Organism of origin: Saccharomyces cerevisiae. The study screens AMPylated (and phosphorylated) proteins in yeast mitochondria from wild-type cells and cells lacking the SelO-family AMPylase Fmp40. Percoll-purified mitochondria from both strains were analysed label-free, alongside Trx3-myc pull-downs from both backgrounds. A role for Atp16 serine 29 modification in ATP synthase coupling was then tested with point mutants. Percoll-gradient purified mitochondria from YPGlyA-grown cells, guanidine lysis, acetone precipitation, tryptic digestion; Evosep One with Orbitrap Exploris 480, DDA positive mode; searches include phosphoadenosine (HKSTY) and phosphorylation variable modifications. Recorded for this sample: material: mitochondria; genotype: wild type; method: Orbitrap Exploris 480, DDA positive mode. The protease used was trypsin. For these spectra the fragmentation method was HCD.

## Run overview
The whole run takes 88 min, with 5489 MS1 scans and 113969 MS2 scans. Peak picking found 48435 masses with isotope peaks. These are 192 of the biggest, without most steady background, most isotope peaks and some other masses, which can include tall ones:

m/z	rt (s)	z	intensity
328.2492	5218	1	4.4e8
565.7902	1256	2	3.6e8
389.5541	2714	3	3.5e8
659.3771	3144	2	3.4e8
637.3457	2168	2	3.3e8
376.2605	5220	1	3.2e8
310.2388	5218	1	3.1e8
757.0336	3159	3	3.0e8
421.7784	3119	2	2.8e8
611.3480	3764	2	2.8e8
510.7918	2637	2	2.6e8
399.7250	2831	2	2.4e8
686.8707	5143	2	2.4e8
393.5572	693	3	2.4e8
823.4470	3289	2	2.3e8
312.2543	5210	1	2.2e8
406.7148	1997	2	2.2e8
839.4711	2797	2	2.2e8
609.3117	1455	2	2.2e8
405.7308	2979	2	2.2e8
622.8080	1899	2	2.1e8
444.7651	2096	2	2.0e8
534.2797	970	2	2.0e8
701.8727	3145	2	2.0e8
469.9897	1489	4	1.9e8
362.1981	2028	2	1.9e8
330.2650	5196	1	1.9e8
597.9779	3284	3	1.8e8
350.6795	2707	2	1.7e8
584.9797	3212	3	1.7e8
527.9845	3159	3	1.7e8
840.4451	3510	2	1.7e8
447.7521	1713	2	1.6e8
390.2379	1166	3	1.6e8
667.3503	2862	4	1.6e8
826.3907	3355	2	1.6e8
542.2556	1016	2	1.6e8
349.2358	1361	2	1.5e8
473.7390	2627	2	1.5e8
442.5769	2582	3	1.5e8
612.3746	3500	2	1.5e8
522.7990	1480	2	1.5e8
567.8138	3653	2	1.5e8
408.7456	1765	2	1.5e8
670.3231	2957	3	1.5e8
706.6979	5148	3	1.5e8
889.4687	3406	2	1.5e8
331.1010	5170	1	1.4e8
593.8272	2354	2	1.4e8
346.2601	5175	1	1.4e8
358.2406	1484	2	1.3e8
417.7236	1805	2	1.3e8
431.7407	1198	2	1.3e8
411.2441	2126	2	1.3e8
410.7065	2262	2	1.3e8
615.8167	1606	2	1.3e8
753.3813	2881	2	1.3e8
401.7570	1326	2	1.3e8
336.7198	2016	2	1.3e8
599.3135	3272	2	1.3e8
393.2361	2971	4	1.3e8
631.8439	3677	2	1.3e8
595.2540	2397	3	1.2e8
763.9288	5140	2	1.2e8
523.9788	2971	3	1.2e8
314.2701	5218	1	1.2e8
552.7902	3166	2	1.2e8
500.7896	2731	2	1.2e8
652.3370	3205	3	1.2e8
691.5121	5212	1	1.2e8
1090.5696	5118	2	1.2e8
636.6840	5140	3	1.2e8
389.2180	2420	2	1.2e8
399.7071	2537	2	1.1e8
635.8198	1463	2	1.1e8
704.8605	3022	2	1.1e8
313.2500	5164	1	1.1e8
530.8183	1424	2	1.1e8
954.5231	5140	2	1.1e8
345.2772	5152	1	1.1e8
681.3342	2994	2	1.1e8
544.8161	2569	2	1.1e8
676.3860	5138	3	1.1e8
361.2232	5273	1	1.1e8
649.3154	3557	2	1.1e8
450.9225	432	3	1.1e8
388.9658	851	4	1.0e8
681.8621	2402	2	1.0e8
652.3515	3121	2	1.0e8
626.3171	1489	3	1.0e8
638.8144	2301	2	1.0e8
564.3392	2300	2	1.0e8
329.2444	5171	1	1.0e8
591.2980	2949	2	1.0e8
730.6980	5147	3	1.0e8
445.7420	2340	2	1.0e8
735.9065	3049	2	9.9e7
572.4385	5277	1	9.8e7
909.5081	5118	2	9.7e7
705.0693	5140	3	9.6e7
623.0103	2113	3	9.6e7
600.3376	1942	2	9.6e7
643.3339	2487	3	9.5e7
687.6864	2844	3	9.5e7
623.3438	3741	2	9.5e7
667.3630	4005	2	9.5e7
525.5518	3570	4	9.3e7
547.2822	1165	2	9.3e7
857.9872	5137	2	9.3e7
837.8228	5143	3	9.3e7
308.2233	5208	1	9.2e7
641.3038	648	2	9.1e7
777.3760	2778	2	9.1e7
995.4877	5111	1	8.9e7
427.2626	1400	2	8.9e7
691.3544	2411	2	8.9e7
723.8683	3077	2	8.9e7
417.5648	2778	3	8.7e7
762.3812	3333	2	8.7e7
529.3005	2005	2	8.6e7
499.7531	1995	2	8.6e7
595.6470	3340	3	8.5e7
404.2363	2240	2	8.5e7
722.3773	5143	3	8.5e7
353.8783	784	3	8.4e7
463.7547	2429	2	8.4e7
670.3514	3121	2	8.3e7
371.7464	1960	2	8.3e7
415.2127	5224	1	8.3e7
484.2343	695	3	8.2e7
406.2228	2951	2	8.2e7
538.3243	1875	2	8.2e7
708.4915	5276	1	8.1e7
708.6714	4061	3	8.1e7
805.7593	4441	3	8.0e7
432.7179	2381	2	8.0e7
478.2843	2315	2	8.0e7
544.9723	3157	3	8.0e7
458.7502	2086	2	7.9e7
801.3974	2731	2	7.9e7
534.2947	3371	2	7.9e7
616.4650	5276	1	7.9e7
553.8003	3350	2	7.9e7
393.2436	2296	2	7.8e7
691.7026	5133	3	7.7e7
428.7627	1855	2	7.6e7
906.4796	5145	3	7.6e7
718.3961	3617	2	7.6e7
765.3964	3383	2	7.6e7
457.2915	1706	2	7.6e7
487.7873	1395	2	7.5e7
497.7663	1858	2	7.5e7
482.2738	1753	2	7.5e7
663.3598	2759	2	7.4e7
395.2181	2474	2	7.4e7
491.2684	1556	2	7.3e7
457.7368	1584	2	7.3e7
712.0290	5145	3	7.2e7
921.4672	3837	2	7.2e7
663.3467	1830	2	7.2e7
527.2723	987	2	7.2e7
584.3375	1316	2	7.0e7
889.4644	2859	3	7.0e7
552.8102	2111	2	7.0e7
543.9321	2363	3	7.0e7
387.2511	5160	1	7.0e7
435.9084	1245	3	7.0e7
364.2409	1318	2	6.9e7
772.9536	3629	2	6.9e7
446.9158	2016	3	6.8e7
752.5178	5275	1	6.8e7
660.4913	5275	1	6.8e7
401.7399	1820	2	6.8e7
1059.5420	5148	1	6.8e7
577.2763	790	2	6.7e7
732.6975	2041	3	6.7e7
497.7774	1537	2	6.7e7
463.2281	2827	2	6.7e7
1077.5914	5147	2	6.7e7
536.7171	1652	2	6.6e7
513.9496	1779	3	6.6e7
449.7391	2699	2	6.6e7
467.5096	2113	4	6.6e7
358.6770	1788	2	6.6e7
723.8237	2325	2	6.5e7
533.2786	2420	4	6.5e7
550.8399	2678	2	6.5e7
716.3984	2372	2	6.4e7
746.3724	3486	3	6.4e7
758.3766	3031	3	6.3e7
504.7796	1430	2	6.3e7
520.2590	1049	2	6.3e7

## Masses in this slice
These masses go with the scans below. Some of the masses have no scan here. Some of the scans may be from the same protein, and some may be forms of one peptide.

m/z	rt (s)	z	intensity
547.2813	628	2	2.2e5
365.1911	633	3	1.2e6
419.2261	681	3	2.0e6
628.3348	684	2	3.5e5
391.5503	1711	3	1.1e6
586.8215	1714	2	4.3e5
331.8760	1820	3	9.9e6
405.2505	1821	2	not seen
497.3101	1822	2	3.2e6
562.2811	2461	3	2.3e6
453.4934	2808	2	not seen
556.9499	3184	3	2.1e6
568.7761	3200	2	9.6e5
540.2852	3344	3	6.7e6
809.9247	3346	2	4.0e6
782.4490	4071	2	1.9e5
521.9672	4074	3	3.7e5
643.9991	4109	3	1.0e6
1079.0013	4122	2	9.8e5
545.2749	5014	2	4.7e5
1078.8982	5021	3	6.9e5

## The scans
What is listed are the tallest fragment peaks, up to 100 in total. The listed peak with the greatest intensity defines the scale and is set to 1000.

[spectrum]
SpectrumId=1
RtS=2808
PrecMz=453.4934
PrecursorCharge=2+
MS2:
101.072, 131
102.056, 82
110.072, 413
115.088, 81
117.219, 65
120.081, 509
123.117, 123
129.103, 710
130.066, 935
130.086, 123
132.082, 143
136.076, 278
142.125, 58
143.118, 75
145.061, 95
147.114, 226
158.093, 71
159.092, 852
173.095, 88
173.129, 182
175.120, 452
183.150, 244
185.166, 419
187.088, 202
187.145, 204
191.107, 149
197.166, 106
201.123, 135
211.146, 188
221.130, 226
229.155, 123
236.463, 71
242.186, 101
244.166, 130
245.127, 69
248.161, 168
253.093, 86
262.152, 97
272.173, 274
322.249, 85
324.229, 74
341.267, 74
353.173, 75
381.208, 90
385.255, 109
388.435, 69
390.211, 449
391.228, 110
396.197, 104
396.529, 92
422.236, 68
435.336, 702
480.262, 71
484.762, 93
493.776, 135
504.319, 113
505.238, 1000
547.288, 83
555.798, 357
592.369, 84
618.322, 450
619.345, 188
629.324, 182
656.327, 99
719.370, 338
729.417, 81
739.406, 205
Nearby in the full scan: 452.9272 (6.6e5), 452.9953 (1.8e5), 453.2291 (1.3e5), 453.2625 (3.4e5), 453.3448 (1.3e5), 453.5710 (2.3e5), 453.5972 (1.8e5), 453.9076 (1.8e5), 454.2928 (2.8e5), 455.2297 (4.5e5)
Fragment assignments: none
Proposed peptide: unidentified

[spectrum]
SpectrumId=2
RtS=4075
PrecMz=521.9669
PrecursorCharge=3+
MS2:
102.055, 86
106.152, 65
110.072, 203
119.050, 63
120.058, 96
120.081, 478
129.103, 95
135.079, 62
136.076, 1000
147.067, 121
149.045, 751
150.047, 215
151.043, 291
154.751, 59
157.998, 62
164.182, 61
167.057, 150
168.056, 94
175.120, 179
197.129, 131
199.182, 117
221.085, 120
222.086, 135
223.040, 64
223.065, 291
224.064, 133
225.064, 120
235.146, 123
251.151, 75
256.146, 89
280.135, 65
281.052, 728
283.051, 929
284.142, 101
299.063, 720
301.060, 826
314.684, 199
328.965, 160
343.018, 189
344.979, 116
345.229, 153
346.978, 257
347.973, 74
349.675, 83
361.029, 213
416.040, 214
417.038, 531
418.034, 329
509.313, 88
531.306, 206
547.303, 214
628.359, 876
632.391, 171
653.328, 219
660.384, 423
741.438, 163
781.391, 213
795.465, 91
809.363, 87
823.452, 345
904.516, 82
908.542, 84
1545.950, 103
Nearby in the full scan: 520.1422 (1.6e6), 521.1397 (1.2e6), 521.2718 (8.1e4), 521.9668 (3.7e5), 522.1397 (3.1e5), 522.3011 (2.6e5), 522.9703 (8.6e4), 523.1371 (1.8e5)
Fragment assignments:
mz,ion
175.120,y1+
345.229,y3+
531.306,y4+
628.359,y5+
314.684,y5++
741.438,y6+
904.516,y7+
547.303,b4+
660.384,b5+
823.452,b6+
632.391,a5+
136.076,immonium Y
Proposed peptide: RLYNIYLPWAVR
Probability correct: 99%
Protein: Ubiquinone biosynthesis protein COQ4, mitochondrial (COQ4, O13525)

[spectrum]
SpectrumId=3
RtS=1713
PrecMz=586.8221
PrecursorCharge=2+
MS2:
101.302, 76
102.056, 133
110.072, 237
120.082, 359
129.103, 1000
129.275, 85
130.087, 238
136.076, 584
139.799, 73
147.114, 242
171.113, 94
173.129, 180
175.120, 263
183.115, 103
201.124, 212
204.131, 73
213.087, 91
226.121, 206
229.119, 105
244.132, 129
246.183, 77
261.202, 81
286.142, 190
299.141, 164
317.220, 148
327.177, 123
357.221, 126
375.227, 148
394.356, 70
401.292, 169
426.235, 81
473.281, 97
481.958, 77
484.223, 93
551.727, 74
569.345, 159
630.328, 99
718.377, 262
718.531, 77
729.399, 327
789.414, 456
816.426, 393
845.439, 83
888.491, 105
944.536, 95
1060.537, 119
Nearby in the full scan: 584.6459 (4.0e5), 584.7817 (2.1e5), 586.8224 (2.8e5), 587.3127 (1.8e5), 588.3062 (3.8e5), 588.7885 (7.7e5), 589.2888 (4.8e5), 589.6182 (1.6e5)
Fragment assignments:
mz,ion
147.114,y1+
246.183,y2+
317.220,y3+
729.399,y6+
816.426,y7+
944.536,y8+
229.119,b2+
357.221,b3+
129.103,y1-H2O+
130.087,y1-NH3+
426.235,b4-H2O+
201.124,a2+
484.223,internal PWEA
102.056,immonium E
Proposed peptide: LDKSPWEAVK
Probability correct: 99%
Protein: Histidine--tRNA ligase, mitochondrial (HTS1, P07263)

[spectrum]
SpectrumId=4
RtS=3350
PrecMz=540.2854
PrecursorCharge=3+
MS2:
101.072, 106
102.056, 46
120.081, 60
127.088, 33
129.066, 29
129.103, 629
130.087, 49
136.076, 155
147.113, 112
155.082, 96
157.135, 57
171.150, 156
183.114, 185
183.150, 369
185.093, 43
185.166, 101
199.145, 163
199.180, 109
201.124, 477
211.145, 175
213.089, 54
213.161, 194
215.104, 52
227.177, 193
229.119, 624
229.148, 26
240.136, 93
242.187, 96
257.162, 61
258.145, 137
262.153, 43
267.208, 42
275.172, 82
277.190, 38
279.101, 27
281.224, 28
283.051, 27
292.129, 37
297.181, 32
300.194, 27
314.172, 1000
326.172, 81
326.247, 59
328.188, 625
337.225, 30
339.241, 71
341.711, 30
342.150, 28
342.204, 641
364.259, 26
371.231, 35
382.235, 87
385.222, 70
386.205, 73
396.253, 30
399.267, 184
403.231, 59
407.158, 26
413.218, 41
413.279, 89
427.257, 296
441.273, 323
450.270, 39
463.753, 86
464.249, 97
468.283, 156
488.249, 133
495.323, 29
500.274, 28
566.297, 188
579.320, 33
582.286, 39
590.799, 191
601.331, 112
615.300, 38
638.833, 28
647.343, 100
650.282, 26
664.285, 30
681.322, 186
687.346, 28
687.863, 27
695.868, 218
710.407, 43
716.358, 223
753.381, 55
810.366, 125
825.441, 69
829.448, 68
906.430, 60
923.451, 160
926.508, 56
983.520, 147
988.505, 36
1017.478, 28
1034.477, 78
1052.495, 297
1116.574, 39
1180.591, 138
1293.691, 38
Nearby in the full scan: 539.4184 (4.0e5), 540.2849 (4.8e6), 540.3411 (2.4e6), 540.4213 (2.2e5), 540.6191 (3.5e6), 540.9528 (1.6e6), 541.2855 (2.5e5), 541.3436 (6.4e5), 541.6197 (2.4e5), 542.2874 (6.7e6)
Fragment assignments:
mz,ion
147.113,y1+
275.172,y2+
403.231,y3+
566.297,y4+
681.322,y5+
810.366,y6+
923.451,y7+
1052.495,y8+
1180.591,y9+
590.799,y9++
647.343,y10++
695.868,y11++
464.249,y11+++
753.381,y12++
229.119,b2+
326.172,b3+
129.103,y1-H2O+
130.087,y1-NH3+
257.162,y2-H2O+
258.145,y2-NH3+
385.222,y3-H2O+
386.205,y3-NH3+
906.430,y7-NH3+
1034.477,y8-H2O+
582.286,y9-NH3++
638.833,y10-NH3++
201.124,a2+
339.241,internal PLK
371.231,internal LKE
407.158,internal DYQ
468.283,internal PLKE
500.274,internal KELE
710.407,internal PLKELE
101.072,immonium Q
102.056,immonium E
136.076,immonium Y
Proposed peptide: IDPLKELEDYQQK
Probability correct: 99%
Protein: Protein ATP11, mitochondrial (ATP11, P32453)

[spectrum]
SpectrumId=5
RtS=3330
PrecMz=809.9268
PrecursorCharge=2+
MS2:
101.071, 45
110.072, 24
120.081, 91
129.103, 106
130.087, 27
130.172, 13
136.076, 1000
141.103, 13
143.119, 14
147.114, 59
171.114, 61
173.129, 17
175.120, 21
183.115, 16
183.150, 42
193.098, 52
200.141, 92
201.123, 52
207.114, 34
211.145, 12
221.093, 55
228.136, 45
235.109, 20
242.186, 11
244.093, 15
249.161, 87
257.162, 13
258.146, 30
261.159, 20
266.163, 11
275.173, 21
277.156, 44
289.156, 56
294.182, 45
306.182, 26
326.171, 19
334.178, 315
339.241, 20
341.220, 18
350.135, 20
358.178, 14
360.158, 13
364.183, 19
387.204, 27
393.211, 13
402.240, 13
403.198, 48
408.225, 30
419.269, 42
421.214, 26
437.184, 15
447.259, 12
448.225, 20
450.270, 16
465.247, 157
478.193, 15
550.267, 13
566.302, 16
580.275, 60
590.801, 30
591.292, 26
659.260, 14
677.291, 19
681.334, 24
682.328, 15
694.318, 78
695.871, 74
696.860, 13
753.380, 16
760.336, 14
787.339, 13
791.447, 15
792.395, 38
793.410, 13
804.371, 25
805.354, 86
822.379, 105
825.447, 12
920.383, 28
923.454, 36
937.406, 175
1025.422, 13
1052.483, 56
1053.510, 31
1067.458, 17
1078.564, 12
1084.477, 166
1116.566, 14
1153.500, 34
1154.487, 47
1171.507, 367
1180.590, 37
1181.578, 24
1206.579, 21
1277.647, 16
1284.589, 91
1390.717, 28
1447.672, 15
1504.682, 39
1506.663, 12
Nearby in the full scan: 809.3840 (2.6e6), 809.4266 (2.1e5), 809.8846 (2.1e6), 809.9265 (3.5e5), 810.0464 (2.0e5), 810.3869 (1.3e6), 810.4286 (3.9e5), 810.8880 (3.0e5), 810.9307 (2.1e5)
Same neutral mass as scan 4, at another charge and at about the same time. The peaks in common include that scan's y4+, y5+, y7+, y8+, y9+, y9++, y11++ and y12++.
Fragment assignments:
mz,ion
147.114,y1+
275.173,y2+
566.302,y4+
681.334,y5+
923.454,y7+
1052.483,y8+
1180.590,y9+
590.801,y9++
1390.717,y11+
695.871,y11++
753.380,y12++
326.171,b3+
129.103,y1-H2O+
130.087,y1-NH3+
257.162,y2-H2O+
258.146,y2-NH3+
201.123,a2+
339.241,internal PLK
101.071,immonium Q
136.076,immonium Y
Proposed peptide: IDPLKELEDYQQK
Probability correct: 99%
Protein: Protein ATP11, mitochondrial (ATP11, P32453)
Probably co-isolated: IGYLSFDQNDGNFK, 2+, precursor 809.38. Ions: b2+ 171.114, y2+ 294.182, b3+ 334.178, y3+ 408.225, y4+ 465.247, y5+ 580.275, y6+ 694.318, y7+ 822.379, y8+ 937.406, y9+ 1084.477, y10+ 1171.507, y11+ 1284.589, y13+ 1504.682

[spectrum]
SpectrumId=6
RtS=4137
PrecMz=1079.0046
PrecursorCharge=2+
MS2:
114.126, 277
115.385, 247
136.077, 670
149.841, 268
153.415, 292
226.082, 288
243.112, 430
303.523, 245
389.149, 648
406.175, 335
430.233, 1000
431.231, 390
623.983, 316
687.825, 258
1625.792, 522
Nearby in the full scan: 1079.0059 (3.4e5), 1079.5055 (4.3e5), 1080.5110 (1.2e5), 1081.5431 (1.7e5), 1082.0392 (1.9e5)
Fragment assignments:
mz,ion
430.233,y4+
243.112,b2+
406.175,b3+
226.082,b2-NH3+
389.149,b3-NH3+
136.077,immonium Y
Proposed peptide: QNYQPDFINMYVDVPGEK
Probability correct: 60%
Protein: Mitochondrial import inner membrane translocase subunit TIM21 (TIM21, P53220), if the peptide is right

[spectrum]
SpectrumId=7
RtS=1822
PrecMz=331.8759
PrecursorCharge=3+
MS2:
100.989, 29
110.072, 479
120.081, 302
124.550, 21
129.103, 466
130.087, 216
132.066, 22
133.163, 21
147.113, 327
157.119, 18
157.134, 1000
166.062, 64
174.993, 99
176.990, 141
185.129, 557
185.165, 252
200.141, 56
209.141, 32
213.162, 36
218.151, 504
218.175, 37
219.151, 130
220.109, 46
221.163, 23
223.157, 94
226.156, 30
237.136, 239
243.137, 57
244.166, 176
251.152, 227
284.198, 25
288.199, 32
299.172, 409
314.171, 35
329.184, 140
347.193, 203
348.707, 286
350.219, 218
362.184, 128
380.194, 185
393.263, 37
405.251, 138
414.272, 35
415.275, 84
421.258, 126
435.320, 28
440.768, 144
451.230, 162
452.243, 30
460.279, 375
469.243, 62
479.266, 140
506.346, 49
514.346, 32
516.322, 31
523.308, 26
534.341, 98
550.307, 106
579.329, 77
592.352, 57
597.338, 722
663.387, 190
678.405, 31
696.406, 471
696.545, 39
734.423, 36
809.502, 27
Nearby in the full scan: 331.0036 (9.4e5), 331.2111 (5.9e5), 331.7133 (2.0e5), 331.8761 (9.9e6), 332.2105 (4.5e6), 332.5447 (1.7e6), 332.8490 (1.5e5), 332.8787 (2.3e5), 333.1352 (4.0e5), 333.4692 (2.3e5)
Fragment assignments:
mz,ion
147.113,y1+
218.151,y2+
347.193,y3+
460.279,y4+
597.338,y5+
299.172,y5++
696.406,y6+
348.707,y6++
405.251,y7++
440.768,y8++
185.129,b2+
534.341,b5+
129.103,y1-H2O+
130.087,y1-NH3+
200.141,y2-H2O+
329.184,y3-H2O+
579.329,y5-H2O+
157.134,a2+
506.346,a5+
185.165,internal LV-CO
209.141,internal VH-CO
213.162,internal LV
223.157,internal HL-CO
237.136,internal VH
243.137,internal LE
251.152,internal HL
284.198,internal ALV
314.171,internal LEA
350.219,internal LVH
362.184,internal HLE-H2O
380.194,internal HLE
421.258,internal ALVH
451.230,internal HLEA
479.266,internal VHLE
110.072,immonium H
Proposed peptide: IALVHLEAK
Probability correct: 99%
Protein: Mitochondrial import inner membrane translocase subunit TIM21 (TIM21, P53220)

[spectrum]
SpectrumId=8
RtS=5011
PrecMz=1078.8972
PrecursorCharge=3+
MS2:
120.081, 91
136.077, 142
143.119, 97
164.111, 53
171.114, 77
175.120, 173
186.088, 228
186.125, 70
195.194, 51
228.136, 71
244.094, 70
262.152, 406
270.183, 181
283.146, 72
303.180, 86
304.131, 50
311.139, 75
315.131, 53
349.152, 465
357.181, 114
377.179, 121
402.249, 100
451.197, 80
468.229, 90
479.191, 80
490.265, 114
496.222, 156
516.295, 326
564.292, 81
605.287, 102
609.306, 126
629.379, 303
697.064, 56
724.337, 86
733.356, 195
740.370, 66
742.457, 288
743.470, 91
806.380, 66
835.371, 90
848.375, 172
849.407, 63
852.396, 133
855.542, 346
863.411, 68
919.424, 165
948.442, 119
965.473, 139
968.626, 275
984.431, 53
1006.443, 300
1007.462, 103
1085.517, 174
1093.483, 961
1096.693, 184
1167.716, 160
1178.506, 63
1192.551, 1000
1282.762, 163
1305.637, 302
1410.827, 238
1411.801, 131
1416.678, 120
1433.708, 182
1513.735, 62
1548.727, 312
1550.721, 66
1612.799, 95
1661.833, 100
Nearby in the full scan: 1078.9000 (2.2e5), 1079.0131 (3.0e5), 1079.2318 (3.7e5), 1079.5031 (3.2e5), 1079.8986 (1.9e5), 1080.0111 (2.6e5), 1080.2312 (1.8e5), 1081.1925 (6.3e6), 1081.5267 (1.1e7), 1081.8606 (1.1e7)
Fragment assignments:
mz,ion
175.120,y1+
303.180,y2+
402.249,y3+
516.295,y4+
629.379,y5+
742.457,y6+
855.542,y7+
968.626,y8+
1096.693,y9+
1167.716,y10+
1282.762,y11+
1410.827,y12+
171.114,b2+
270.183,b3+
1085.517,b10+
806.380,b15++
863.411,b16++
143.119,a2+
315.131,internal QDA
120.081,immonium F
Proposed peptide: GIVFMN[Deamidated]GHVEPDTNVNVQDAQLLLLNVQR
Probability correct: 90%
Protein: Protein ATP11, mitochondrial (ATP11, P32453)

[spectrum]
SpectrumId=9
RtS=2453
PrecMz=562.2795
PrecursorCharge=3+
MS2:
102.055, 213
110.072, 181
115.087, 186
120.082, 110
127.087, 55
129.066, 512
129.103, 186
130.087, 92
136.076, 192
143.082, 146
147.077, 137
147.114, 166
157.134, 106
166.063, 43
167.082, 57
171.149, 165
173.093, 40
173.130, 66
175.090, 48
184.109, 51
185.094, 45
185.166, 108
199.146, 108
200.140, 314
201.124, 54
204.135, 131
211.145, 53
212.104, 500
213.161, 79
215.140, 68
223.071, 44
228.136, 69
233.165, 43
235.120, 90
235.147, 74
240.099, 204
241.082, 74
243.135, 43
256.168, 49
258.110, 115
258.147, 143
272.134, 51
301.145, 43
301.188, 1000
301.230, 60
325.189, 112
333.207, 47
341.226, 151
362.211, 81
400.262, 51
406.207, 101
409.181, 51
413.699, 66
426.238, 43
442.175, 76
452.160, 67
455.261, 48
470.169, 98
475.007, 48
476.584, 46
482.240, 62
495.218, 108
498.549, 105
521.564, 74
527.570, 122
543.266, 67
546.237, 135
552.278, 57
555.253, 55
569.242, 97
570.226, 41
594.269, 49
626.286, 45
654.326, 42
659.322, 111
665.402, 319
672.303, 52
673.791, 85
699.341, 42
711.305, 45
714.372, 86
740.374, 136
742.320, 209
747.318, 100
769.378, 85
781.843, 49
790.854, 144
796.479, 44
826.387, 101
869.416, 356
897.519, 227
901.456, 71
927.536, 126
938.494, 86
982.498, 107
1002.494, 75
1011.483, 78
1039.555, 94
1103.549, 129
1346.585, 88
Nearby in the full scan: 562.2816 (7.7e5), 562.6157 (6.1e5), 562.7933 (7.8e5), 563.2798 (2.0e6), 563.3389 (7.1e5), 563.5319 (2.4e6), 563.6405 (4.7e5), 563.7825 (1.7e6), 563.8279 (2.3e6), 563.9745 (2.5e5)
Fragment assignments:
mz,ion
147.114,y1+
409.181,y3+
546.237,y4+
659.322,y5+
901.456,y7+
1002.494,y8+
1103.549,y9+
552.278,y9++
714.372,y12++
476.584,y12+++
258.110,b2+
129.103,y1-H2O+
130.087,y1-NH3+
482.240,y4-CH4SO+
1039.555,y9-CH4SO+
543.266,y9-H2O++
240.099,b2-H2O+
241.082,b2-NH3+
102.055,a1+
110.072,immonium H
Proposed peptide: EQPNITTEILHM[Oxidation]DK
Probability correct: 99%
Protein: Ubiquinone biosynthesis protein COQ4, mitochondrial (COQ4, O13525)

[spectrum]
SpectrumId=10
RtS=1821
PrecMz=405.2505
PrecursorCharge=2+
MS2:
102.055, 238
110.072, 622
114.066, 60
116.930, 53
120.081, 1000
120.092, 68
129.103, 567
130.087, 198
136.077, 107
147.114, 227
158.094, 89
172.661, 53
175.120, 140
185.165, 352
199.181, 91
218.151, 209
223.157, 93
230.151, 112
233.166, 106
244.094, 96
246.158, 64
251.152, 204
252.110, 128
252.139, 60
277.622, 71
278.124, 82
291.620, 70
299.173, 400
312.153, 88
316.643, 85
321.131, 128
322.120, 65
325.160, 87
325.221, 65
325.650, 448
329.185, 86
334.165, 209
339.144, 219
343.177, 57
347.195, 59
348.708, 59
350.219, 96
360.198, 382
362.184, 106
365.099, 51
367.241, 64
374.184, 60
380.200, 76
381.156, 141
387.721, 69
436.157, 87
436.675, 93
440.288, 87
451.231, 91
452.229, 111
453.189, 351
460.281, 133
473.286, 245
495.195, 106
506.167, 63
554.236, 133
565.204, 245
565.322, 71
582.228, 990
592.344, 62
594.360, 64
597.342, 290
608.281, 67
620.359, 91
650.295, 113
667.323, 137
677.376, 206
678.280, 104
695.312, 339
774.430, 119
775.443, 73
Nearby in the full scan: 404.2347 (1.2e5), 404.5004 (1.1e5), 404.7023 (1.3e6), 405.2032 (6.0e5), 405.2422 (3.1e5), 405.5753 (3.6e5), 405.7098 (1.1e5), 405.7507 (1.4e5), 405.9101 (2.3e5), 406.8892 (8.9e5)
Against scan 7, the neutral mass is about 184.12 Da lighter. Recurring here: that scan's y1+, y2+, y3+, y4+, y5+, y5++ and y6++. Moved by the same mass: that scan's b5+ to 350.219 (b3+ here).
Fragment assignments:
mz,ion
147.114,y1+
218.151,y2+
347.195,y3+
460.281,y4+
597.342,y5+
299.173,y5++
348.708,y6++
350.219,b3+
592.344,b5+
129.103,y1-H2O+
130.087,y1-NH3+
329.185,y3-H2O+
185.165,a2+
451.231,internal HLEA
102.055,immonium E
110.072,immonium H
Proposed peptide: LVHLEAK
Probability correct: 99%
Protein: Mitochondrial import inner membrane translocase subunit TIM21 (TIM21, P53220)

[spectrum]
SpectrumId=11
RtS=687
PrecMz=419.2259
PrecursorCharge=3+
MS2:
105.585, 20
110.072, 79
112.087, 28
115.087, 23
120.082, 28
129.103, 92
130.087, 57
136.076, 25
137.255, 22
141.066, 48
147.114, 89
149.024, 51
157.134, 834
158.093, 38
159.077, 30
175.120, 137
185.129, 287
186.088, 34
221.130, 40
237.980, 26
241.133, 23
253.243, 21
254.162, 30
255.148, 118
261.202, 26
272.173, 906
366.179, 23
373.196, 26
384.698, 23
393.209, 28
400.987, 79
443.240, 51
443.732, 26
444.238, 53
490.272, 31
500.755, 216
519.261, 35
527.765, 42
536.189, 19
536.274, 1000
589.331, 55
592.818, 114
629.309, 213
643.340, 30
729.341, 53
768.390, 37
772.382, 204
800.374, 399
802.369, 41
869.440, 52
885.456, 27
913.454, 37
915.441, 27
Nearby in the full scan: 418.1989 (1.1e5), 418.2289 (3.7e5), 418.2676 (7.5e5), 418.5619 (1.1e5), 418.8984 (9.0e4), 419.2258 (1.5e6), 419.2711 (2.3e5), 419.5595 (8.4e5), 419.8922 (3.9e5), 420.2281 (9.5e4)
Fragment assignments:
mz,ion
175.120,y1+
272.173,y2+
629.309,y5+
393.209,y6++
443.732,y7++
500.755,y8++
536.274,y9++
592.818,y10++
185.129,b2+
158.093,y1-NH3+
254.162,y2-H2O+
255.148,y2-NH3+
768.390,y6-NH3+
384.698,y6-NH3++
869.440,y7-NH3+
527.765,y9-NH3++
157.134,a2+
186.088,internal AN
443.240,internal ANTR
112.087,immonium R-NH3
Proposed peptide: ALANTRPMEPR
Probability correct: 99%
Protein: Ubiquinone biosynthesis protein COQ4, mitochondrial (COQ4, O13525)

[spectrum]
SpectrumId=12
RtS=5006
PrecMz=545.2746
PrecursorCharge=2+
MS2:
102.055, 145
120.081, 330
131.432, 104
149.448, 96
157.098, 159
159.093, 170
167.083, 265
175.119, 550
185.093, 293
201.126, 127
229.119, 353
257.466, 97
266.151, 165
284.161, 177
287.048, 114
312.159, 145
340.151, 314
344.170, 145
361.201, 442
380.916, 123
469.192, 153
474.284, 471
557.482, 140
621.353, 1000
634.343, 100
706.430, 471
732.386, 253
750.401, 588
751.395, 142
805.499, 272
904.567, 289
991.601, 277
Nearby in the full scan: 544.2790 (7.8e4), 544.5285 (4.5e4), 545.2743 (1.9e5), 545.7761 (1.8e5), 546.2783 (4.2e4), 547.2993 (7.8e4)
Fragment assignments:
mz,ion
175.119,y1+
361.201,y2+
474.284,y3+
621.353,y4+
750.401,y5+
340.151,b3+
469.192,b4+
344.170,y2-NH3+
732.386,y5-H2O+
312.159,a3+
201.126,internal EV-CO
229.119,internal EV
102.055,immonium E
120.081,immonium F
159.093,immonium W
Proposed peptide: [Gln->pyro-Glu]-QEVEFLWR
Probability correct: 99%
Protein: Protein ATP11, mitochondrial (ATP11, P32453)

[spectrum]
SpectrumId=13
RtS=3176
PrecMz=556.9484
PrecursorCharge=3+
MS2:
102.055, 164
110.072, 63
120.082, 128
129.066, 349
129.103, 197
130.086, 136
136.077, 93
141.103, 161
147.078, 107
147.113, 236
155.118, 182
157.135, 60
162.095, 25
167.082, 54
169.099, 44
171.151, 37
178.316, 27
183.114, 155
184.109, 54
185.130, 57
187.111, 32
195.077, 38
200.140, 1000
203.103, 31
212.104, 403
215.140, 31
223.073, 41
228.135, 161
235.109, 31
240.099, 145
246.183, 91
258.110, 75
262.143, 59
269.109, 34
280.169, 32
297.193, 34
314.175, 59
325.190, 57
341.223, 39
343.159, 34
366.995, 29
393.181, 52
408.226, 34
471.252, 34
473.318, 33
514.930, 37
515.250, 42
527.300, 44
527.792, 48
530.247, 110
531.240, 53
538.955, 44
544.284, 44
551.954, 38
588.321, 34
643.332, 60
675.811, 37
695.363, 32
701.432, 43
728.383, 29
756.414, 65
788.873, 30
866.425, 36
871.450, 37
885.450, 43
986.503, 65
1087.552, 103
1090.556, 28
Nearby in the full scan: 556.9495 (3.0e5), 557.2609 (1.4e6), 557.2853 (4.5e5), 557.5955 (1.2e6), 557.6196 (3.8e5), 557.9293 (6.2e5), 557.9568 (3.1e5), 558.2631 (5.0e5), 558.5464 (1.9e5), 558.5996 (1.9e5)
Relative to scan 9, this peptide measures about 15.99 Da lighter. Recurring here: that scan's b2+ and y1+. Moved by the same mass: that scan's y3+ to 393.181, y4+ to 530.247, y5+ to 643.332, y7+ to 885.450, y8+ to 986.503.
Fragment assignments:
mz,ion
147.113,y1+
262.143,y2+
393.181,y3+
530.247,y4+
643.332,y5+
756.414,y6+
885.450,y7+
986.503,y8+
1087.552,y9+
544.284,y9++
471.252,y12+++
258.110,b2+
129.103,y1-H2O+
130.086,y1-NH3+
240.099,b2-H2O+
695.363,b12-H2O++
102.055,a1+
325.190,internal PNI
110.072,immonium H
Proposed peptide: EQPNITTEILHMDK
Probability correct: 99%
Protein: Ubiquinone biosynthesis protein COQ4, mitochondrial (COQ4, O13525)

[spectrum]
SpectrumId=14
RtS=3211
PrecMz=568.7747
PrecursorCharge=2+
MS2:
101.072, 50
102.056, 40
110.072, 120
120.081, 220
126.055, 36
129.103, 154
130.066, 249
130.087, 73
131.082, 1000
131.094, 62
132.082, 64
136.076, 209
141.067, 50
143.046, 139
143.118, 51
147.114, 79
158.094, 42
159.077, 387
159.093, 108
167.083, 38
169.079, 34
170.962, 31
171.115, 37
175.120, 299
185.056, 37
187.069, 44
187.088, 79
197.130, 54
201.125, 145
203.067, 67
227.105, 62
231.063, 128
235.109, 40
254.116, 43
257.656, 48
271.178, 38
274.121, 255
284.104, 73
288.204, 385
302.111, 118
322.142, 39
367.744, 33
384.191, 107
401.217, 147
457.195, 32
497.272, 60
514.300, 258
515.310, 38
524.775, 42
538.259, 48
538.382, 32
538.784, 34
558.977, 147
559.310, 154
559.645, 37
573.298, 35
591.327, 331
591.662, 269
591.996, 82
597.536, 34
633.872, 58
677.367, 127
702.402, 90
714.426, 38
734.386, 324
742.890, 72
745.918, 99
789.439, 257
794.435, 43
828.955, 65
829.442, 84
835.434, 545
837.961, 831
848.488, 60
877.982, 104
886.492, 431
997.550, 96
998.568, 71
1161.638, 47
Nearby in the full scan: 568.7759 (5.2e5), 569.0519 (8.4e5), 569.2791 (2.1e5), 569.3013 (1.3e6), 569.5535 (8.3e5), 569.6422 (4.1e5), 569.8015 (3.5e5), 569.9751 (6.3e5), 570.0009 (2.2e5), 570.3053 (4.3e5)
Fragment assignments:
mz,ion
175.120,y1+
401.217,y3+
514.300,y4+
257.656,y4++
677.367,y5+
734.386,y6+
835.434,y7+
302.111,b2+
158.094,y1-NH3+
384.191,y3-NH3+
497.272,y4-NH3+
284.104,b2-H2O+
274.121,a2+
322.142,internal TGY
102.056,immonium E
136.076,immonium Y
159.093,immonium W
Proposed peptide: DWTGYLPER
Probability correct: 99%
Protein: Histidine--tRNA ligase, mitochondrial (HTS1, P07263)

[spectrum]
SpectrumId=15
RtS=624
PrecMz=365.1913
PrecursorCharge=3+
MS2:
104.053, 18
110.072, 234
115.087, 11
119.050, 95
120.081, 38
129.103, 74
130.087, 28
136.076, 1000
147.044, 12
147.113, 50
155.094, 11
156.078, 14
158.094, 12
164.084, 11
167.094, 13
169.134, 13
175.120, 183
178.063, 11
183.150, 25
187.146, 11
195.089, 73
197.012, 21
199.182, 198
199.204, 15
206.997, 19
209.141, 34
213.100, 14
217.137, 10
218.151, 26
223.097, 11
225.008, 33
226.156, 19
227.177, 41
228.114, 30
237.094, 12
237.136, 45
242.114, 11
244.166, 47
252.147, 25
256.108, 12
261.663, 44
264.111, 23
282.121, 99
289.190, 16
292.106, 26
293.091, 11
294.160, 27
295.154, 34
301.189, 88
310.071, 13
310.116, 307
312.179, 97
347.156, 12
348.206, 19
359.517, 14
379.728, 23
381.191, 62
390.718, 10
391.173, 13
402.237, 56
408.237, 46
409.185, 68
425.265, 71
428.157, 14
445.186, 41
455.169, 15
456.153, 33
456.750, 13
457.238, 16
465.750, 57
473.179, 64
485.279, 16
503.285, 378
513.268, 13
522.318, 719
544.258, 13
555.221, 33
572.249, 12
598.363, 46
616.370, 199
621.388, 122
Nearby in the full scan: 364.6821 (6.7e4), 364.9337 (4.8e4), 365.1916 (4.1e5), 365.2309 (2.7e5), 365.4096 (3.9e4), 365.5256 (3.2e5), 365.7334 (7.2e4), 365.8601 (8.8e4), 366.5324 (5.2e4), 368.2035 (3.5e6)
Fragment assignments:
mz,ion
175.120,y1+
312.179,y2+
425.265,y3+
522.318,y4+
261.663,y4++
621.388,y5+
379.728,y6++
408.237,y7++
465.750,y8++
473.179,b4+
237.094,b4++
572.249,b5+
158.094,y1-NH3+
295.154,y2-NH3+
457.238,y8-NH3++
455.169,b4-H2O+
456.153,b4-NH3+
555.221,b5-NH3+
445.186,a4+
544.258,a5+
359.517,p-NH3+++
167.094,internal GH-CO
195.089,internal GH
209.141,internal HV-CO
237.136,internal HV
294.160,internal GHV
310.116,internal N[Deamidated]GH
348.206,internal PLH
409.185,internal N[Deamidated]GHV
110.072,immonium H
136.076,immonium Y
Proposed peptide: YN[Deamidated]GHVPLHR
Probability correct: 99%
Protein: Ubiquinone biosynthesis protein COQ4, mitochondrial (COQ4, O13525)

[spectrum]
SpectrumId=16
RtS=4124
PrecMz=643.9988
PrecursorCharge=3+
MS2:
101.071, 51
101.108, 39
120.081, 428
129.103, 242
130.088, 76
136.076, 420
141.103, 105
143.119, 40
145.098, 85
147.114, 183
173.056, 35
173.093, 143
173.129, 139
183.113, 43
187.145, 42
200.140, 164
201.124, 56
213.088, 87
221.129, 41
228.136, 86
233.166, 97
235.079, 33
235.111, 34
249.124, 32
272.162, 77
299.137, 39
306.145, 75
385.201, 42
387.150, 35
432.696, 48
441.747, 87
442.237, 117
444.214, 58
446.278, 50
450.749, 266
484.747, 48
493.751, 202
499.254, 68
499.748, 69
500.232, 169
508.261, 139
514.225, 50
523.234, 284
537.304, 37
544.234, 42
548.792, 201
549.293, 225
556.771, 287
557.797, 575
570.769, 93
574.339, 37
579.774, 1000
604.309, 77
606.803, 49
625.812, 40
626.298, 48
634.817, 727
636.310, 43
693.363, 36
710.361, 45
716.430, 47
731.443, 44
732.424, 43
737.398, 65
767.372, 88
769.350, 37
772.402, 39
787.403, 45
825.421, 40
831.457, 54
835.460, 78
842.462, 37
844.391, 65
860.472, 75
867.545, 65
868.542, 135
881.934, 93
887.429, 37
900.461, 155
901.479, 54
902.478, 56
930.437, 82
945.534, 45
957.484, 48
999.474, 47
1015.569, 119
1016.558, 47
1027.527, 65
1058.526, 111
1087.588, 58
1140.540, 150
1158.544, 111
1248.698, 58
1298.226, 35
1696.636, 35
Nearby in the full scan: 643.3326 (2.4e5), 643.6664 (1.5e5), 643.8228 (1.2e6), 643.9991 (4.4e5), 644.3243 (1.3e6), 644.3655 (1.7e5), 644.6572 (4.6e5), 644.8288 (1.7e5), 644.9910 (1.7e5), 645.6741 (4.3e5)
Fragment assignments:
mz,ion
147.114,y1+
446.278,y3+
574.339,y4+
737.398,y5+
900.461,y6+
710.361,b6+
767.372,b7+
930.437,b8+
129.103,y1-H2O+
130.088,y1-NH3+
101.071,immonium Q
101.108,immonium K
120.081,immonium F
136.076,immonium Y
Proposed peptide: LPHNTFGYVYYQWLK via the M+1 peak
Probability correct: 95%
Protein: Ubiquinone biosynthesis protein COQ4, mitochondrial (COQ4, O13525)

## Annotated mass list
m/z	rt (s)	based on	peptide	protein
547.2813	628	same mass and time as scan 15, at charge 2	YN[Deamidated]GHVPLHR	COQ4
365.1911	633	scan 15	YN[Deamidated]GHVPLHR	COQ4
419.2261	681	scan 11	ALANTRPMEPR	COQ4
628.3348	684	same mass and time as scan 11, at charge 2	ALANTRPMEPR	COQ4
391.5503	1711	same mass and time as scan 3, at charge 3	LDKSPWEAVK	HTS1
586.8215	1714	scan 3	LDKSPWEAVK	HTS1
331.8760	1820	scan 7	IALVHLEAK	TIM21
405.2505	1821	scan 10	LVHLEAK	TIM21
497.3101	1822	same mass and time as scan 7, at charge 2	IALVHLEAK	TIM21
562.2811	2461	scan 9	EQPNITTEILHM[Oxidation]DK	COQ4
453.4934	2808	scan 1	not assigned	-
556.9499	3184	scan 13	EQPNITTEILHMDK	COQ4
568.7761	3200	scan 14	DWTGYLPER	HTS1
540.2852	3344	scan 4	IDPLKELEDYQQK	ATP11
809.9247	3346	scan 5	IDPLKELEDYQQK	ATP11
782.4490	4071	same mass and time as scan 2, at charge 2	RLYNIYLPWAVR	COQ4
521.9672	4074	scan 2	RLYNIYLPWAVR	COQ4
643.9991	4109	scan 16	LPHNTFGYVYYQWLK via the M+1 peak	COQ4
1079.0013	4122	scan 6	QNYQPDFINMYVDVPGEK (uncertain)	TIM21, if the peptide is right
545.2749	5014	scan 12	[Gln->pyro-Glu]-QEVEFLWR	ATP11
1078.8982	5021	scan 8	GIVFMN[Deamidated]GHVEPDTNVNVQDAQLLLLNVQR	ATP11

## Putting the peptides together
- Scans 2, 9, 11, 13, 15 and 16: 5 peptides of Ubiquinone biosynthesis protein COQ4, mitochondrial (COQ4, O13525). These scans cover residues 73-92, 148-161, 165-179 and 260-271 of its 335 residues.
- Scans 3 and 14: 2 peptides of Histidine--tRNA ligase, mitochondrial (HTS1, P07263). These scans cover residues 240-249 and 438-446 of its 546 residues.
- Scans 4, 5, 8 and 12: 3 peptides of Protein ATP11, mitochondrial (ATP11, P32453). These scans cover residues 80-92, 138-145 and 247-275 of its 318 residues.
- Scans 7 and 10: 2 peptides of Mitochondrial import inner membrane translocase subunit TIM21 (TIM21, P53220). These scans cover residues 182-190 of its 239 residues. Scan 6 may belong here too.